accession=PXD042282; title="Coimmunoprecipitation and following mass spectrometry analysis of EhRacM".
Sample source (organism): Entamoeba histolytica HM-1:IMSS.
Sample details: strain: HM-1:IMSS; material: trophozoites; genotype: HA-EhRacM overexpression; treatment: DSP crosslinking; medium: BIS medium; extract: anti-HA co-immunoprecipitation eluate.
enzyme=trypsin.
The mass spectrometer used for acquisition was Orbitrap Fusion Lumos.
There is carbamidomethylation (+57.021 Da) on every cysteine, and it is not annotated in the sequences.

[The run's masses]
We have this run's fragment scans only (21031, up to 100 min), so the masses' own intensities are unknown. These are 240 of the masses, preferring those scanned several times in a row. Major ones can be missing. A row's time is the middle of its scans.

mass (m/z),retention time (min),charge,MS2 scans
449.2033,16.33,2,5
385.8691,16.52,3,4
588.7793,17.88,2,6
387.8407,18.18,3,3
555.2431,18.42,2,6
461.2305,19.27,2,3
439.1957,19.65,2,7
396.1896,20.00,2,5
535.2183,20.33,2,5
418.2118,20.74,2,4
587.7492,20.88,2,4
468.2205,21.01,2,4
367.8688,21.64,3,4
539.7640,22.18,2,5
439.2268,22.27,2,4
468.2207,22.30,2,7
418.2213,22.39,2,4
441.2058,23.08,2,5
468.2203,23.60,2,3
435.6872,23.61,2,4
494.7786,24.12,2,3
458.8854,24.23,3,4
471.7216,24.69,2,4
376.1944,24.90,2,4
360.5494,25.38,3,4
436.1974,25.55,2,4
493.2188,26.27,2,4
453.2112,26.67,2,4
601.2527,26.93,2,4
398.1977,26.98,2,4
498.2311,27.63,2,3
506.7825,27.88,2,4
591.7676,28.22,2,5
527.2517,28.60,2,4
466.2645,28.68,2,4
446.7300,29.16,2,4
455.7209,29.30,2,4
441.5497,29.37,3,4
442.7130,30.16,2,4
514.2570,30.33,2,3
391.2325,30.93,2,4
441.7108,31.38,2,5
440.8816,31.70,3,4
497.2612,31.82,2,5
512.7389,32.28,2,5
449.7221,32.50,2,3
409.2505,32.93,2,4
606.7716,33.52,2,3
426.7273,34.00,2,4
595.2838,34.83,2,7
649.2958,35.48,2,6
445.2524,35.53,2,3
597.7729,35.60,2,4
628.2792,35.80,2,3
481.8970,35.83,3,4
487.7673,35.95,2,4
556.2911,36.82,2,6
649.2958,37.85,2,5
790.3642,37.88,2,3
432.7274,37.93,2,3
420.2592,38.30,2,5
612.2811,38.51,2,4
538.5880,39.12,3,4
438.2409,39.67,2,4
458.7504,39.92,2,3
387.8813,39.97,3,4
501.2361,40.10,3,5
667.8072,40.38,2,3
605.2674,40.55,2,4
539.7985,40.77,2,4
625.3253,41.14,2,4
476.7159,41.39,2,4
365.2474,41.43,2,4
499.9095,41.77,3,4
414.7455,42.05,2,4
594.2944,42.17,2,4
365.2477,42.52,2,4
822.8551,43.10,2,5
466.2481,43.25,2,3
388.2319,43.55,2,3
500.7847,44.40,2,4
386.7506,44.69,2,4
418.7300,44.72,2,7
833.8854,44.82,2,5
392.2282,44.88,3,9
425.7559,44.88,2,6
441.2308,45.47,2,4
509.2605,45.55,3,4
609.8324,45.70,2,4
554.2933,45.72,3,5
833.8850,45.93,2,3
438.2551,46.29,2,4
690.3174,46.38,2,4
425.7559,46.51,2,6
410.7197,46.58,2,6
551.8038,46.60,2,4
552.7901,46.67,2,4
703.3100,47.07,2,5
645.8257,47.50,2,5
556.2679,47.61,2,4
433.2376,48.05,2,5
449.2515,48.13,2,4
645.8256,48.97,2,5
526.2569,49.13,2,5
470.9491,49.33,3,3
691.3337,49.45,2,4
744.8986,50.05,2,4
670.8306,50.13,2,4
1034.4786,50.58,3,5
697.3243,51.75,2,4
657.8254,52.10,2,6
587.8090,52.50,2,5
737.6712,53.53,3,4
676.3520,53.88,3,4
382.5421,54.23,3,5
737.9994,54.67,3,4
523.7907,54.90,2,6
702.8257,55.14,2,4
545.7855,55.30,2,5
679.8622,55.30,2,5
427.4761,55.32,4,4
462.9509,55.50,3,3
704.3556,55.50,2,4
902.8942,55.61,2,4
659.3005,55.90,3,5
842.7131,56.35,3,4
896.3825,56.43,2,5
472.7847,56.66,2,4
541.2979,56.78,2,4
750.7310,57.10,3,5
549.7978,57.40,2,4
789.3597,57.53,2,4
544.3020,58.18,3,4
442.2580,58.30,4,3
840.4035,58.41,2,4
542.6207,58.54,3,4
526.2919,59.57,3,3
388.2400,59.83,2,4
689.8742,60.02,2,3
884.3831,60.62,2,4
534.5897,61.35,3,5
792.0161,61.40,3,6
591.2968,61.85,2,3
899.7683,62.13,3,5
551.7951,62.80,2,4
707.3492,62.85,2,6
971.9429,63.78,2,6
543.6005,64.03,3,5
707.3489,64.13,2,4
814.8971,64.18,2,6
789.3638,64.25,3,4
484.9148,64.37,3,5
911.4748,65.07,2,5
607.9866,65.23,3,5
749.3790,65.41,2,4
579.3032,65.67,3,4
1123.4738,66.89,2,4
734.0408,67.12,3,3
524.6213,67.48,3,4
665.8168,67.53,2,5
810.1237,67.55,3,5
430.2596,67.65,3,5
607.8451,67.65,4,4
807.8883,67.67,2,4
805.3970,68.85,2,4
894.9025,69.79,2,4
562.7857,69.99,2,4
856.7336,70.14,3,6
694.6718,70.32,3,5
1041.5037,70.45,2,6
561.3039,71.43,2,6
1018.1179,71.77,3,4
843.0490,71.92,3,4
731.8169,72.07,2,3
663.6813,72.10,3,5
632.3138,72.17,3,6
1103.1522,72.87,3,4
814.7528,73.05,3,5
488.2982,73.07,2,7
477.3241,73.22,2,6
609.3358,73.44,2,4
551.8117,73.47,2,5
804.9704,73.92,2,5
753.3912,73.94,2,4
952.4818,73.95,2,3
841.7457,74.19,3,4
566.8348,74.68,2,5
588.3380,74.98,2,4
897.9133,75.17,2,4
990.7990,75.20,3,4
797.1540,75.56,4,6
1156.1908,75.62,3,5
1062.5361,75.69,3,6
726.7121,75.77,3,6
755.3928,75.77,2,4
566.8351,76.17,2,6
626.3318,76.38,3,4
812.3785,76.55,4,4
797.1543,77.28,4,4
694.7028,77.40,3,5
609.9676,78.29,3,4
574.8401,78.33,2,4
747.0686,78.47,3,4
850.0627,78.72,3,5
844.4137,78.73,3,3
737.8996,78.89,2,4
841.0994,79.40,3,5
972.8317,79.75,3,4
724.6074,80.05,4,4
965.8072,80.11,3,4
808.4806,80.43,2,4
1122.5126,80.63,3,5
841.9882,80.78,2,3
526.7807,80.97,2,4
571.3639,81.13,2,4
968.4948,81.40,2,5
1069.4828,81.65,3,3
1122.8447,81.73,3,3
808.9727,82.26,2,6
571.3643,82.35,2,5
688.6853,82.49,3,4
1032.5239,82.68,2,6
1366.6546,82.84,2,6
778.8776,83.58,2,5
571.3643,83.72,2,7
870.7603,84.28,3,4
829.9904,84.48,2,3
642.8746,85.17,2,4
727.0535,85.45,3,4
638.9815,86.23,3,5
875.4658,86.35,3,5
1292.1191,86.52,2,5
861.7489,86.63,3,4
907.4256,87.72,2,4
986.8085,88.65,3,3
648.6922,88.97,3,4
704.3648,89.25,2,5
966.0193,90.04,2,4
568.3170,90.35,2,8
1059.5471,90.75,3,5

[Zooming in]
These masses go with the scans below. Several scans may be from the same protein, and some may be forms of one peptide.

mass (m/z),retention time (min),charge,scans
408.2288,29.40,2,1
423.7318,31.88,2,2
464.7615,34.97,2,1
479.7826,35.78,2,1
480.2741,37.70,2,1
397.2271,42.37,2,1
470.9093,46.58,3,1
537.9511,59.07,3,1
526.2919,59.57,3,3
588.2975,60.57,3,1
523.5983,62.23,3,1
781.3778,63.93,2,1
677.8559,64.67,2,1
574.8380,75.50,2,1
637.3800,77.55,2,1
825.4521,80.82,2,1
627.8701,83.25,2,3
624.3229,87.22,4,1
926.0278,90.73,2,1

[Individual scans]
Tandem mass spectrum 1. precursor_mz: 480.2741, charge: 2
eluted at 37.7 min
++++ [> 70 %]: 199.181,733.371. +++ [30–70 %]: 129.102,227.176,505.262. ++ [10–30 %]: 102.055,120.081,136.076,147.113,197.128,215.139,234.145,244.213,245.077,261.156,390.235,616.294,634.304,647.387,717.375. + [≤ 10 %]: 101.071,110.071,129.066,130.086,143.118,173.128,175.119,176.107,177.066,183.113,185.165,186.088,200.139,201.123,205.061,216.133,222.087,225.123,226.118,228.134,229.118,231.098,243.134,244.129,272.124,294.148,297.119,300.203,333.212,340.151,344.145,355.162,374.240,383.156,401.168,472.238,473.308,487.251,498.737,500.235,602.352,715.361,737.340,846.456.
Best match: LIVEN(deam)GVSK, very high, 99%
Ions assigned: 147.113 = y1 | 234.145 = y2 | 333.212 = y3 | 390.235 = y4 | 505.262 = y5 | 634.304 = y6 | 733.371 = y7 | 846.456 = y8 | 227.176 = b2 | 129.102 = y1-H2O | 130.086 = y1-NH3 | 216.133 = y2-H2O | 487.251 = y5-H2O | 244.129 = y5-H2O^2 | 616.294 = y6-H2O | 715.361 = y7-H2O | 199.181 = a2 | 201.123 = int. VE-CO | 229.118 = int. VE | 245.077 = int. EN(deam) | 272.124 = int. N(deam)GV | 344.145 = int. VEN(deam) | 401.168 = int. VEN(deam)G | 102.055 = Imm-E

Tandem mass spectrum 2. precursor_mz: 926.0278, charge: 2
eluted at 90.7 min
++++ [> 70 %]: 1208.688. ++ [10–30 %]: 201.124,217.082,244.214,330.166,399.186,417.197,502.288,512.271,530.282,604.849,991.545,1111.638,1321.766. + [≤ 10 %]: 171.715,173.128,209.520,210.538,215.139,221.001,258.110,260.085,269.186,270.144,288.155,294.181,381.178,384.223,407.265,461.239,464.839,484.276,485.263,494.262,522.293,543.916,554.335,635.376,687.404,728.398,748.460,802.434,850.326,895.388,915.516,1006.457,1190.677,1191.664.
Best match: SLSEILPPVIDLLQDAK, very high, 99%
Ions assigned: 461.239 = y4 | 687.404 = y6 | 802.434 = y7 | 915.516 = y8 | 1111.638 = y10 | 1208.688 = y11 | 604.849 = y11^2 | 1321.766 = y12 | 201.124 = b2 | 288.155 = b3 | 417.197 = b4 | 530.282 = b5 | 1190.677 = y11-H2O | 1191.664 = y11-NH3 | 270.144 = b3-H2O | 399.186 = b4-H2O | 512.271 = b5-H2O | 173.128 = a2 | 502.288 = a5 | 217.082 = int. SE | 294.181 = int. PPV | 330.166 = int. LSE | 407.265 = int. LPPV | 522.293 = int. PPVID | 635.376 = int. PPVIDL

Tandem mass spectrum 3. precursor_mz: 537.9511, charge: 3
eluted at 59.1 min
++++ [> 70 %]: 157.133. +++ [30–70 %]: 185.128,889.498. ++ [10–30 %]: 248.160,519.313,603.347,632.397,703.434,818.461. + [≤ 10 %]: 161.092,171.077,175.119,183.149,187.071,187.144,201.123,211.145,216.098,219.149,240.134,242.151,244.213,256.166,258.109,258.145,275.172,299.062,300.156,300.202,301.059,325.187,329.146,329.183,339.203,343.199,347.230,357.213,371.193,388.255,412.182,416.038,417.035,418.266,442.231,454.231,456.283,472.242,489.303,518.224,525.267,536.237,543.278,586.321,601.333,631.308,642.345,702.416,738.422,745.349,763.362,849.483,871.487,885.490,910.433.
Best match: EKYDINFVNTIQK, high, 90%
Ions assigned: 275.172 = y2 | 388.255 = y3 | 489.303 = y4 | 603.347 = y5 | 702.416 = y6 | 849.483 = y7 | 258.145 = b2 | 536.237 = b4 | 763.362 = b6 | 910.433 = b7 | 586.321 = y5-NH3 | 343.199 = y6-NH3^2 | 240.134 = b2-H2O | 518.224 = b4-H2O | 631.308 = b5-H2O | 745.349 = b6-H2O
Further peaks fit a co-eluting peptide: ALADAITAVTK [z=2] - 185.128 = b2 | 248.160 = y2 | 256.166 = b3 | 347.230 = y3 | 371.193 = b4 | 418.266 = y4 | 442.231 = b5 | 519.313 = y5 | 632.397 = y6 | 703.434 = y7 | 818.461 = y8 | 889.498 = y9

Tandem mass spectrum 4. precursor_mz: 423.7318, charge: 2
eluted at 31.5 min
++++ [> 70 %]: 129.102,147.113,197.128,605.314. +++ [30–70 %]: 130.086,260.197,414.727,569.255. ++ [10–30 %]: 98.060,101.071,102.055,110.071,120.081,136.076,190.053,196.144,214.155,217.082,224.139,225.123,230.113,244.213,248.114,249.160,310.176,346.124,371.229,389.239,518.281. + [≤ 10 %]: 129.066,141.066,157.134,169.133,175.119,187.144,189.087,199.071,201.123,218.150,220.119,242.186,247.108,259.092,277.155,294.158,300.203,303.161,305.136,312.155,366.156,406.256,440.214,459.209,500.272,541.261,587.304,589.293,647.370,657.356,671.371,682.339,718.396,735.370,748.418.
Best match: QLSEEIK, very high, 99%
Ions assigned: 147.113 = y1 | 260.197 = y2 | 389.239 = y3 | 518.281 = y4 | 605.314 = y5 | 303.161 = y5^2 | 718.396 = y6 | 129.102 = y1-H2O | 130.086 = y1-NH3 | 242.186 = y2-H2O | 371.229 = y3-H2O | 500.272 = y4-H2O | 587.304 = y5-H2O | 294.158 = y5-H2O^2 | 224.139 = b2-H2O | 225.123 = b2-NH3 | 312.155 = b3-NH3 | 440.214 = b4-H2O | 569.255 = b5-H2O | 682.339 = b6-H2O | 101.071 = a1 | 214.155 = a2 | 414.727 = p-H2O^2 | 189.087 = int. SE-CO | 199.071 = int. SE-H2O | 201.123 = int. LS | 217.082 = int. SE | 259.092 = int. EE | 346.124 = int. SEE | 459.209 = int. LSEE | 102.055 = Imm-E

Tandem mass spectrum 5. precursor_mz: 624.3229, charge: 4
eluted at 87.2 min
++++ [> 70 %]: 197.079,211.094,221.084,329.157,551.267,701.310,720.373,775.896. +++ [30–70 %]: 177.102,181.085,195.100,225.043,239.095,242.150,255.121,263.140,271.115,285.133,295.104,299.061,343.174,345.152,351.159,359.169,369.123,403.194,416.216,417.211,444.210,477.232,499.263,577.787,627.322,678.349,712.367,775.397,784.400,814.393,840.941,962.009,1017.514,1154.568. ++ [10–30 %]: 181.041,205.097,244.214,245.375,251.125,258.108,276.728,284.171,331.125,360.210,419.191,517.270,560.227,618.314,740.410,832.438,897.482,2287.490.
Best match: TGDGIQELLQTAIHNYLQSQHK, very high, 99%
Ions assigned: 284.171 = y2 | 499.263 = y4 | 627.322 = y5 | 740.410 = y6 | 1017.514 = y8 | 1154.568 = y9 | 577.787 = y9^2 | 720.373 = y12^2 | 784.400 = y13^2 | 840.941 = y14^2 | 897.482 = y15^2 | 962.009 = y16^2 | 331.125 = b4 | 444.210 = b5 | 701.310 = b7 | 814.393 = b8 | 775.397 = y13-H2O^2 | 775.896 = y13-NH3^2 | 832.438 = y14-NH3^2 | 416.216 = a5

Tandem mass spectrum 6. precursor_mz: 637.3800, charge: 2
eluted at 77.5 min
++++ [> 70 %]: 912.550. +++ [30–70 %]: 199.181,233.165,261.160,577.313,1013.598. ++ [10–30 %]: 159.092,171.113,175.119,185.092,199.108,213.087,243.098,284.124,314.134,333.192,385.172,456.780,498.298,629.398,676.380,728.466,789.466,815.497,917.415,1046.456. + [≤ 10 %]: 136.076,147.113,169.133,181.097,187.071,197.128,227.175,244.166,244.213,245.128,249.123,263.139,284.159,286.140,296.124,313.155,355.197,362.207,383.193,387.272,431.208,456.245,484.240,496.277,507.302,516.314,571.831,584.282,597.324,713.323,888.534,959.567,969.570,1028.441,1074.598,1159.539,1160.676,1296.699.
Best match: IFTPSVLEVIR, very high, 99%
Ions assigned: 175.119 = y1 | 387.272 = y3 | 516.314 = y4 | 629.398 = y5 | 728.466 = y6 | 815.497 = y7 | 912.550 = y8 | 456.780 = y8^2 | 1013.598 = y9 | 507.302 = y9^2 | 1160.676 = y10 | 261.160 = b2 | 362.207 = b3 | 571.831 = y10-H2O^2 | 233.165 = a2 | 185.092 = int. PS | 249.123 = int. FT | 284.159 = int. PSV | 286.140 = int. TPS
Further peaks fit a co-eluting peptide: TPDAVIVPFWK [z=2] - 147.113 = y1 | 199.108 = b2 | 314.134 = b3 | 333.192 = y2 | 385.172 = b4 | 484.240 = b5 | 577.313 = y4 | 597.324 = b6 | 676.380 = y5 | 789.466 = y6 | 888.534 = y7 | 959.567 = y8 | 1074.598 = y9

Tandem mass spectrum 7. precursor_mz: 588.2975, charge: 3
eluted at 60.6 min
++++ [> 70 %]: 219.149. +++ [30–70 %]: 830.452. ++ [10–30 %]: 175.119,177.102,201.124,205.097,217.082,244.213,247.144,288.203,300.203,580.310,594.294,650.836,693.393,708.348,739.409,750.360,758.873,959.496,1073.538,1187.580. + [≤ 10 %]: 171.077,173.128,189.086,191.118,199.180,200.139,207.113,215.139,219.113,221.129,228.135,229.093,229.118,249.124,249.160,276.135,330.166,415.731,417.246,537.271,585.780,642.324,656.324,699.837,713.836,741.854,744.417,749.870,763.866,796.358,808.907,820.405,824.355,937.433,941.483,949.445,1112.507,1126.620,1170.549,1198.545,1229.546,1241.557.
Best match: FVTDINNEHLYEIR, very high, 99%
Ions assigned: 175.119 = y1 | 288.203 = y2 | 417.246 = y3 | 580.310 = y4 | 693.393 = y5 | 830.452 = y6 | 415.731 = y6^2 | 959.496 = y7 | 1073.538 = y8 | 537.271 = y8^2 | 1187.580 = y9 | 594.294 = y9^2 | 650.836 = y10^2 | 708.348 = y11^2 | 758.873 = y12^2 | 247.144 = b2 | 941.483 = y7-H2O | 1170.549 = y9-NH3 | 585.780 = y9-NH3^2 | 642.324 = y10-NH3^2 | 699.837 = y11-NH3^2 | 749.870 = y12-H2O^2 | 750.360 = y12-NH3^2 | 219.149 = a2 | 173.128 = int. VT-CO | 189.086 = int. TD-CO | 200.139 = int. IN-CO | 201.124 = int. VT | 217.082 = int. TD | 228.135 = int. IN | 229.093 = int. NN | 229.118 = int. DI | 330.166 = int. TDI
Further peaks fit a co-eluting peptide: GFAFVEYETEEDAKK [z=3] - 205.097 = b2 | 276.135 = b3 | 820.405 = y7 | 949.445 = y8 | 1112.507 = y9 | 1241.557 = y10

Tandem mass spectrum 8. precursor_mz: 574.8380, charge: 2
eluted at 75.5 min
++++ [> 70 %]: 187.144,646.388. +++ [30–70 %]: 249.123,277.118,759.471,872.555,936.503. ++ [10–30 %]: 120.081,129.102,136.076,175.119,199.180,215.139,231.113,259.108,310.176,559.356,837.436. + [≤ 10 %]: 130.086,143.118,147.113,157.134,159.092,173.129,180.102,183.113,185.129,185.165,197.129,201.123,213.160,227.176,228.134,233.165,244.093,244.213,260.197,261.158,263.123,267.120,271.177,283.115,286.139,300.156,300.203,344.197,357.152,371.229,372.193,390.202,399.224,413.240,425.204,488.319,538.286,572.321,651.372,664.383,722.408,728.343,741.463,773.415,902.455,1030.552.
Best match: EFIISASLLR, very high, 99%
Ions assigned: 175.119 = y1 | 488.319 = y4 | 559.356 = y5 | 646.388 = y6 | 759.471 = y7 | 872.555 = y8 | 277.118 = b2 | 390.202 = b3 | 271.177 = y2-NH3 | 741.463 = y7-H2O | 259.108 = b2-H2O | 372.193 = b3-H2O | 249.123 = a2 | 173.129 = int. IS-CO | 183.113 = int. IS-H2O | 199.180 = int. II-CO | 201.123 = int. IS | 227.176 = int. II | 233.165 = int. FI-CO | 261.158 = int. FI | 120.081 = Imm-F
Further peaks fit a co-eluting peptide: TIVDALLDYK [z=2] - 147.113 = y1 | 215.139 = b2 | 310.176 = y2 | 425.204 = y3 | 538.286 = y4 | 651.372 = y5 | 722.408 = y6 | 837.436 = y7 | 936.503 = y8

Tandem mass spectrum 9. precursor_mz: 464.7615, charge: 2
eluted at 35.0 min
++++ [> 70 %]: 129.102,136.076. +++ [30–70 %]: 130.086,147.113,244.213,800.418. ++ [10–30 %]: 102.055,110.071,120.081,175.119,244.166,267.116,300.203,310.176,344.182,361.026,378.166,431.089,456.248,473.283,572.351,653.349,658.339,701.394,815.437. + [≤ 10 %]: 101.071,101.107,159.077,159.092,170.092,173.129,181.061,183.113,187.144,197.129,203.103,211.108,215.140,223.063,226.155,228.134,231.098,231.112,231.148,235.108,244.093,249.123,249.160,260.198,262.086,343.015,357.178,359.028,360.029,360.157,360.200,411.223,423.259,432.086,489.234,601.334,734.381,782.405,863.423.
Best match: KFTEIYK, very high, 99%
Ions assigned: 147.113 = y1 | 310.176 = y2 | 423.259 = y3 | 653.349 = y5 | 800.418 = y6 | 782.405 = b6 | 129.102 = y1-H2O | 130.086 = y1-NH3 | 489.234 = b4-NH3 | 601.334 = b5-H2O | 101.107 = a1 | 456.248 = p-NH3^2 | 344.182 = int. TEI | 360.157 = int. FTE-H2O | 378.166 = int. FTE | 102.055 = Imm-E | 120.081 = Imm-F | 136.076 = Imm-Y

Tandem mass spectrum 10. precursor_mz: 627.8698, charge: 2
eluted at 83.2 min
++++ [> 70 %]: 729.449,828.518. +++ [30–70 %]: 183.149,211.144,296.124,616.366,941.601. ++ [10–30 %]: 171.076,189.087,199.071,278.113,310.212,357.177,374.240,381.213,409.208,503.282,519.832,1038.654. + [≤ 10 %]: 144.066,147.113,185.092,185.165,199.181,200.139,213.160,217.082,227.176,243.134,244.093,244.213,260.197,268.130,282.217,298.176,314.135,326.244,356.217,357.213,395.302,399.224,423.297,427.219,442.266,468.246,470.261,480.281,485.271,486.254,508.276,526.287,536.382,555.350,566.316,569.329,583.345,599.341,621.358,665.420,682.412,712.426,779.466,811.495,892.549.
Best match: ESPLVLLENLK, very high, 99%
Ions assigned: 147.113 = y1 | 260.197 = y2 | 374.240 = y3 | 503.282 = y4 | 616.366 = y5 | 729.449 = y6 | 828.518 = y7 | 941.601 = y8 | 1038.654 = y9 | 519.832 = y9^2 | 217.082 = b2 | 314.135 = b3 | 427.219 = b4 | 526.287 = b5 | 357.213 = y3-NH3 | 485.271 = y4-H2O | 486.254 = y4-NH3 | 599.341 = y5-NH3 | 712.426 = y6-NH3 | 811.495 = y7-NH3 | 199.071 = b2-H2O | 296.124 = b3-H2O | 409.208 = b4-H2O | 508.276 = b5-H2O | 621.358 = b6-H2O | 189.087 = a2 | 399.224 = a4 | 183.149 = int. PL-CO | 185.092 = int. SP | 185.165 = int. LV-CO | 199.181 = int. LL-CO | 211.144 = int. PL | 213.160 = int. LV | 227.176 = int. LL | 243.134 = int. LE | 244.093 = int. EN | 298.176 = int. SPL | 310.212 = int. PLV | 326.244 = int. LVL | 356.217 = int. LLE | 357.177 = int. LEN | 423.297 = int. PLVL | 470.261 = int. LLEN | 536.382 = int. PLVLL | 665.420 = int. PLVLLE

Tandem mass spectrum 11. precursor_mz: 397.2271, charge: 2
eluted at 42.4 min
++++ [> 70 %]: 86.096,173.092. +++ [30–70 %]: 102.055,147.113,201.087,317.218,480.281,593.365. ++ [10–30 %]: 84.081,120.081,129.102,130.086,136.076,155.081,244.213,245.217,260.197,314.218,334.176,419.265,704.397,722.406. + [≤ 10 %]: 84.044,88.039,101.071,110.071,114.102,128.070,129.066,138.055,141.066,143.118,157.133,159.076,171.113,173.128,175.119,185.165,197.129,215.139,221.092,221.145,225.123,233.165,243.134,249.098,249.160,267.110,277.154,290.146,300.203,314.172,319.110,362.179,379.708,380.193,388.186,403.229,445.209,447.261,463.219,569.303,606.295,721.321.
Best match: AEIYGIK, very high, 99%
Ions assigned: 147.113 = y1 | 260.197 = y2 | 317.218 = y3 | 480.281 = y4 | 593.365 = y5 | 722.406 = y6 | 201.087 = b2 | 314.172 = b3 | 129.102 = y1-H2O | 130.086 = y1-NH3 | 704.397 = y6-H2O | 173.092 = a2 | 143.118 = int. GI-CO | 171.113 = int. GI | 215.139 = int. EI-CO | 221.092 = int. YG | 225.123 = int. EI-H2O | 243.134 = int. EI | 249.160 = int. IY-CO | 277.154 = int. IY | 334.176 = int. IYG | 447.261 = int. IYGI | 463.219 = int. EIYG | 84.044 = Imm-E-H2O | 84.081 = Imm-K-NH3 | 86.096 = Imm-L/I | 102.055 = Imm-E | 136.076 = Imm-Y

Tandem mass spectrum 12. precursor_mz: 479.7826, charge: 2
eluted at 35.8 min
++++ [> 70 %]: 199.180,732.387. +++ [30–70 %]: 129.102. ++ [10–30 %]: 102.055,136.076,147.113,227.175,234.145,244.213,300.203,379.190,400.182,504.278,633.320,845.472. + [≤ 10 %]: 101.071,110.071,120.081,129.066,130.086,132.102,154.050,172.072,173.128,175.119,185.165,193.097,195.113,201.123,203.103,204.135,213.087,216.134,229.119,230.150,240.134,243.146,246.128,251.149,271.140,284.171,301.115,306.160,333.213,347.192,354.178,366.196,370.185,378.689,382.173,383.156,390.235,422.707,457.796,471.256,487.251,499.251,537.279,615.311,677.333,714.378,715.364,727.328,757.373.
Relative to scan 1, this peptide measures about 0.98 Da lighter. The peaks in common include scan 1's b2, y1, y2, y3 and y4. Moved by the same mass: that scan's y5 to 504.278, y6 to 633.320, y7 to 732.387, y8 to 845.472.
Best match: LIVENGVSK, very high, 99%
Ions assigned: 147.113 = y1 | 234.145 = y2 | 333.213 = y3 | 390.235 = y4 | 504.278 = y5 | 633.320 = y6 | 732.387 = y7 | 845.472 = y8 | 227.175 = b2 | 129.102 = y1-H2O | 130.086 = y1-NH3 | 216.134 = y2-H2O | 487.251 = y5-NH3 | 615.311 = y6-H2O | 714.378 = y7-H2O | 715.364 = y7-NH3 | 199.180 = a2 | 172.072 = int. NG | 201.123 = int. VE-CO | 229.119 = int. VE | 271.140 = int. NGV | 301.115 = int. ENG | 400.182 = int. VENG | 102.055 = Imm-E

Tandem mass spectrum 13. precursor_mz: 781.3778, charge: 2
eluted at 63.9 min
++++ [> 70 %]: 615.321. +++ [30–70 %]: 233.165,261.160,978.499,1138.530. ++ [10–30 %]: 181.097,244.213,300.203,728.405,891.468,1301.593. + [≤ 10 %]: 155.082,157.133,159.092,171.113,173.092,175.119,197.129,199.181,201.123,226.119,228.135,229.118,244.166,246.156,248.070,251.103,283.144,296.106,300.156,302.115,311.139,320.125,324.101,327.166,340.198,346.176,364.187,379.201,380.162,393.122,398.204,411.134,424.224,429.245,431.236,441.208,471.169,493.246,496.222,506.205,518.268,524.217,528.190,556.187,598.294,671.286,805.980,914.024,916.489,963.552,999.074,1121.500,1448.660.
Best match: LFYCSYLPSGQAR, very high, 99%
Ions assigned: 175.119 = y1 | 246.156 = y2 | 431.236 = y4 | 518.268 = y5 | 615.321 = y6 | 728.405 = y7 | 891.468 = y8 | 978.499 = y9 | 1138.530 = y10 | 1301.593 = y11 | 1448.660 = y12 | 261.160 = b2 | 424.224 = b3 | 671.286 = b5 | 598.294 = y6-NH3 | 1121.500 = y10-NH3 | 233.165 = a2 | 248.070 = int. CS | 251.103 = int. SY | 283.144 = int. FY-CO | 296.106 = int. YC-CO | 311.139 = int. FY | 324.101 = int. YC | 346.176 = int. SYL-H2O | 364.187 = int. SYL | 393.122 = int. YCS-H2O | 411.134 = int. YCS | 441.208 = int. PSGQA | 471.169 = int. FYC | 524.217 = int. CSYL

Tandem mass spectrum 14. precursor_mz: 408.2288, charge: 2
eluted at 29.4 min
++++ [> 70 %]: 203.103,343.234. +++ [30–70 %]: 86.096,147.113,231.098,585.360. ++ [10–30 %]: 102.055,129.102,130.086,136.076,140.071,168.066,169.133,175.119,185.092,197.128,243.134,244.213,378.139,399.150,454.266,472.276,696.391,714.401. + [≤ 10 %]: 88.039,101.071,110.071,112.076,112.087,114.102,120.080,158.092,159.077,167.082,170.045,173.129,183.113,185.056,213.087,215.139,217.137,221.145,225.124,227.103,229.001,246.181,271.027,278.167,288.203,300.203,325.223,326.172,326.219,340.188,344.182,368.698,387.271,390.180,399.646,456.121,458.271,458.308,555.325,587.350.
Best match: TEIEPVK, very high, 99%
Ions assigned: 147.113 = y1 | 246.181 = y2 | 343.234 = y3 | 472.276 = y4 | 585.360 = y5 | 714.401 = y6 | 231.098 = b2 | 344.182 = b3 | 129.102 = y1-H2O | 130.086 = y1-NH3 | 325.223 = y3-H2O | 454.266 = y4-H2O | 696.391 = y6-H2O | 213.087 = b2-H2O | 326.172 = b3-H2O | 203.103 = a2 | 169.133 = int. PV-CO | 197.128 = int. PV | 215.139 = int. EI-CO | 225.124 = int. EI-H2O | 227.103 = int. EP | 243.134 = int. EI | 340.188 = int. IEP | 86.096 = Imm-L/I | 102.055 = Imm-E

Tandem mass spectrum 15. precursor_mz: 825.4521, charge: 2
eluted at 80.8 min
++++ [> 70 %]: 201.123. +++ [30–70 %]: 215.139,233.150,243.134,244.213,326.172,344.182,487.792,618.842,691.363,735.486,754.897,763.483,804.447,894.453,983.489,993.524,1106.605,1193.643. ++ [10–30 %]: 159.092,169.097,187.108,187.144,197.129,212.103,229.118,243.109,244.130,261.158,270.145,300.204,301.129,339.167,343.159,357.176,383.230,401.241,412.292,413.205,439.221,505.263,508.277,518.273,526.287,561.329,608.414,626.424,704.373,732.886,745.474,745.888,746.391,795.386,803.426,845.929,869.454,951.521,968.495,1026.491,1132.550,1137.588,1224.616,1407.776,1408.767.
Best match: LETLSIVVENLYEK, very high, 99%
Ions assigned: 439.221 = y3 | 795.386 = y6 | 894.453 = y7 | 993.524 = y8 | 1106.605 = y9 | 1193.643 = y10 | 1407.776 = y12 | 243.134 = b2 | 344.182 = b3 | 326.172 = b3-H2O | 526.287 = b5-H2O | 215.139 = a2 | 339.167 = int. ENL-H2O | 343.159 = int. VEN | 357.176 = int. ENL | 1408.767 = y12+i

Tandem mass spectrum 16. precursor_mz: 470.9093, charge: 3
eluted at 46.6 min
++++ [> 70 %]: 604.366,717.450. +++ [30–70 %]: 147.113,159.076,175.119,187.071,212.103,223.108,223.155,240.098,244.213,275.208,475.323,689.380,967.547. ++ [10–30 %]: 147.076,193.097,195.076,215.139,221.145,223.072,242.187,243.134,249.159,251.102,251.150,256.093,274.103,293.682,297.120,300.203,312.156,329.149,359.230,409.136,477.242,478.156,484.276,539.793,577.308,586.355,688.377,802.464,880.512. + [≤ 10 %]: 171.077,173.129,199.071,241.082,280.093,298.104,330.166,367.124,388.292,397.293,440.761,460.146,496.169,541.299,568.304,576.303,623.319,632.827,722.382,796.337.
Best match: EQGESYLESLKK, very high, 99%
Ions assigned: 147.113 = y1 | 275.208 = y2 | 388.292 = y3 | 475.323 = y4 | 604.366 = y5 | 717.450 = y6 | 359.230 = y6^2 | 880.512 = y7 | 440.761 = y7^2 | 967.547 = y8 | 484.276 = y8^2 | 577.308 = y10^2 | 586.355 = y5-H2O | 293.682 = y5-H2O^2 | 539.793 = y9-H2O^2 | 568.304 = y10-H2O^2 | 632.827 = y11-NH3^2 | 240.098 = b2-H2O | 241.082 = b2-NH3 | 297.120 = b3-H2O | 298.104 = b3-NH3 | 159.076 = int. GE-CO | 187.071 = int. GE | 215.139 = int. LE-CO | 223.108 = int. SY-CO | 242.187 = int. LK | 243.134 = int. LE | 251.102 = int. SY | 256.093 = int. GES-H2O | 274.103 = int. GES | 312.156 = int. LES-H2O | 330.166 = int. LES

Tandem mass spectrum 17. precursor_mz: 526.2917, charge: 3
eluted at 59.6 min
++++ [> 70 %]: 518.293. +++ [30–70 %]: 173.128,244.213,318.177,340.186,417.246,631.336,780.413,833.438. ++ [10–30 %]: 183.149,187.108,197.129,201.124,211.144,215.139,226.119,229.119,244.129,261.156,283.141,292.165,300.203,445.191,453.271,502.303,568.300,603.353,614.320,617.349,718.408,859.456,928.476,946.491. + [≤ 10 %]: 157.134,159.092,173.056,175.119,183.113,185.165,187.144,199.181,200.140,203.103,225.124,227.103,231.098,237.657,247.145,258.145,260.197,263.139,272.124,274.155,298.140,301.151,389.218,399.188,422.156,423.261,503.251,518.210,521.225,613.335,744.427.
Best match: KYPIEIDSITVGNK, very high, 99%
Ions assigned: 261.156 = y2 | 318.177 = y3 | 417.246 = y4 | 518.293 = y5 | 718.408 = y7 | 833.438 = y8 | 292.165 = b2 | 389.218 = b3 | 502.303 = b4 | 744.427 = b6 | 859.456 = b7 | 946.491 = b8 | 244.129 = y2-NH3 | 301.151 = y3-NH3 | 274.155 = b2-H2O | 613.335 = b5-H2O | 614.320 = b5-NH3 | 928.476 = b8-H2O | 173.128 = int. SI-CO | 183.113 = int. SI-H2O | 183.149 = int. PI-CO | 187.144 = int. IT-CO | 197.129 = int. IT-H2O | 201.124 = int. SI | 211.144 = int. PI | 215.139 = int. IT | 229.119 = int. ID | 258.145 = int. TVG | 340.186 = int. PIE | 445.191 = int. EIDS | 453.271 = int. PIEI | 503.251 = int. YPIE | 568.300 = int. PIEID

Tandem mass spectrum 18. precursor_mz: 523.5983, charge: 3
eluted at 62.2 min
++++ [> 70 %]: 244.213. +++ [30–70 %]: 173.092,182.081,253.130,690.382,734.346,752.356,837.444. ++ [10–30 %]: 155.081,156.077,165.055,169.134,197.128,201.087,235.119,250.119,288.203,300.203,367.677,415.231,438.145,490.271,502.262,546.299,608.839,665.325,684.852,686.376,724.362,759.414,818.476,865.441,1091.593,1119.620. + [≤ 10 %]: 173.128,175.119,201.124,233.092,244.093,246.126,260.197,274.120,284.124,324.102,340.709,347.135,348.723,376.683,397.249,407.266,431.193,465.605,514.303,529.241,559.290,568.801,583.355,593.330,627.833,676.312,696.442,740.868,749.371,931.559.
Best match: AENYCIKPADFLK, very high, 99%
Ions assigned: 260.197 = y2 | 407.266 = y3 | 593.330 = y5 | 690.382 = y6 | 818.476 = y7 | 931.559 = y8 | 1091.593 = y9 | 546.299 = y9^2 | 627.833 = y10^2 | 684.852 = y11^2 | 749.371 = y12^2 | 201.087 = b2 | 740.868 = y12-NH3^2 | 173.092 = a2 | 284.124 = int. PAD | 431.193 = int. PADF | 438.145 = int. NYC

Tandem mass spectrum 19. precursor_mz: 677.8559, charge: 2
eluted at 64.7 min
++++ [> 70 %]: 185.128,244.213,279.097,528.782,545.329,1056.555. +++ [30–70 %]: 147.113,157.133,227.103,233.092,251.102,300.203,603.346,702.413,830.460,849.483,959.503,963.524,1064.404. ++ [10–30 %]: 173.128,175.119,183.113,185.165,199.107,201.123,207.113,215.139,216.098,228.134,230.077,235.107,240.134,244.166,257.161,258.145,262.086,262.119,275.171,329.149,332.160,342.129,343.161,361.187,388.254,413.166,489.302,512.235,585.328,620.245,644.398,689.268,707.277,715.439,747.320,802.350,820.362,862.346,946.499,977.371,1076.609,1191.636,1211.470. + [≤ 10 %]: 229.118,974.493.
Against scan 3, the neutral mass is about 257.13 Da lighter. Shared peaks include scan 3's y2, y3, y4, y5, y6 and y7. Moved by the same mass: that scan's b4 to 279.097 (b2 here).
Best match: YDINFVNTIQK, very high, 99%
Ions assigned: 147.113 = y1 | 275.171 = y2 | 388.254 = y3 | 489.302 = y4 | 603.346 = y5 | 702.413 = y6 | 849.483 = y7 | 963.524 = y8 | 1076.609 = y9 | 1191.636 = y10 | 279.097 = b2 | 257.161 = y2-H2O | 258.145 = y2-NH3 | 946.499 = y8-NH3 | 251.102 = a2 | 343.161 = int. DIN | 361.187 = int. NFV
Further peaks fit a co-eluting peptide: LALPEDAVPSTLK [z=2] - 185.128 = b2 | 545.329 = y5 | 644.398 = y6 | 715.439 = y7 | 830.460 = y8 | 959.503 = y9 | 1056.555 = y10

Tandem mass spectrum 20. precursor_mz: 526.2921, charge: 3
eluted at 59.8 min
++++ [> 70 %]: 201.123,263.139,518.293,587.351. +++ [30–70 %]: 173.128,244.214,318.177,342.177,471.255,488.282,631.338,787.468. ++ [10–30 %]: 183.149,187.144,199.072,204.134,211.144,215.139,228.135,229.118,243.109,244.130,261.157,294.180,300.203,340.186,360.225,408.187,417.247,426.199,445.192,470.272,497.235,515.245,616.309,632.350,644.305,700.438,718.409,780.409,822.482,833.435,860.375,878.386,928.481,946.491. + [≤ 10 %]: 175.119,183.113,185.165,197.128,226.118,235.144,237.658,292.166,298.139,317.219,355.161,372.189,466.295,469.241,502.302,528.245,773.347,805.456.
The same precursor as scan 17 and at about the same time. The peaks in common include that scan's b4, b8, y2, y3, y4, y5, y7 and y8.
Best match: KYPIEIDSITVGNK, very high, 99%
Ions assigned: 261.157 = y2 | 318.177 = y3 | 417.247 = y4 | 518.293 = y5 | 718.409 = y7 | 833.435 = y8 | 292.166 = b2 | 502.302 = b4 | 946.491 = b8 | 244.130 = y2-NH3 | 372.189 = b3-NH3 | 928.481 = b8-H2O | 340.186 = int. PIE | 445.192 = int. EIDS

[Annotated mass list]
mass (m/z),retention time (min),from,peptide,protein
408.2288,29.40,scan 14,TEIEPVK,"Ubiquitin-activating enzyme, putative (C4M7T9)"
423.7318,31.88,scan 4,QLSEEIK,"Ubiquitin-activating enzyme, putative (C4M7T9)"
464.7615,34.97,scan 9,KFTEIYK,"Ubiquitin-activating enzyme, putative (C4M7T9)"
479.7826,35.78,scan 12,LIVENGVSK,"Ubiquitin-activating enzyme, putative (C4M7T9)"
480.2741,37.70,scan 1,LIVEN(deam)GVSK,"Ubiquitin-activating enzyme, putative (C4M7T9)"
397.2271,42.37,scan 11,AEIYGIK,"Ubiquitin-activating enzyme, putative (C4M7T9)"
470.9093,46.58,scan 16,EQGESYLESLKK,"Ubiquitin-activating enzyme, putative (C4M7T9)"
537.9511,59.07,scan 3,EKYDINFVNTIQK,"Ubiquitin-activating enzyme, putative (C4M7T9)"
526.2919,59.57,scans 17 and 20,KYPIEIDSITVGNK,"Ubiquitin-activating enzyme, putative (C4M7T9)"
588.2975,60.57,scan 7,FVTDINNEHLYEIR,"Importin beta, putative (C4M8F5)"
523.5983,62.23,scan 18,AENYCIKPADFLK,"Ubiquitin-activating enzyme, putative (C4M7T9)"
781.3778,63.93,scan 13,LFYCSYLPSGQAR,"Ubiquitin-activating enzyme, putative (C4M7T9)"
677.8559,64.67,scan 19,YDINFVNTIQK,"Ubiquitin-activating enzyme, putative (C4M7T9)"
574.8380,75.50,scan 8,EFIISASLLR,"Ubiquitin-activating enzyme, putative (C4M7T9)"
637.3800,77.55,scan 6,IFTPSVLEVIR,"Importin beta, putative (C4M8F5)"
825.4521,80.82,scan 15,LETLSIVVENLYEK,"Importin beta, putative (C4M8F5)"
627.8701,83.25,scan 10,ESPLVLLENLK,"Ubiquitin-activating enzyme, putative (C4M7T9)"
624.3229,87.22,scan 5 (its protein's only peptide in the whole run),TGDGIQELLQTAIHNYLQSQHK,Ras family protein (B1N3R6) (rests on one peptide)
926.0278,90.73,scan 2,SLSEILPPVIDLLQDAK,"Importin beta, putative (C4M8F5)"

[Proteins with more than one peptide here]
- Scans 1, 3, 4, 8, 9, 10, 11, 12, 13, 14, 16, 17, 18, 19 and 20: 13 peptides of Ubiquitin-activating enzyme, putative (EHI_020270, C4M7T9). These scans cover residues 608-614, 618-649, 663-675, 714-730, 764-770, 803-815, 909-935 and 939-945 of its 984 residues.
- Scans 2, 6, 7 and 15: 4 peptides of Importin beta, putative (EHI_036520, C4M8F5). These scans cover residues 30-46, 174-187, 230-243 and 804-814 of its 843 residues.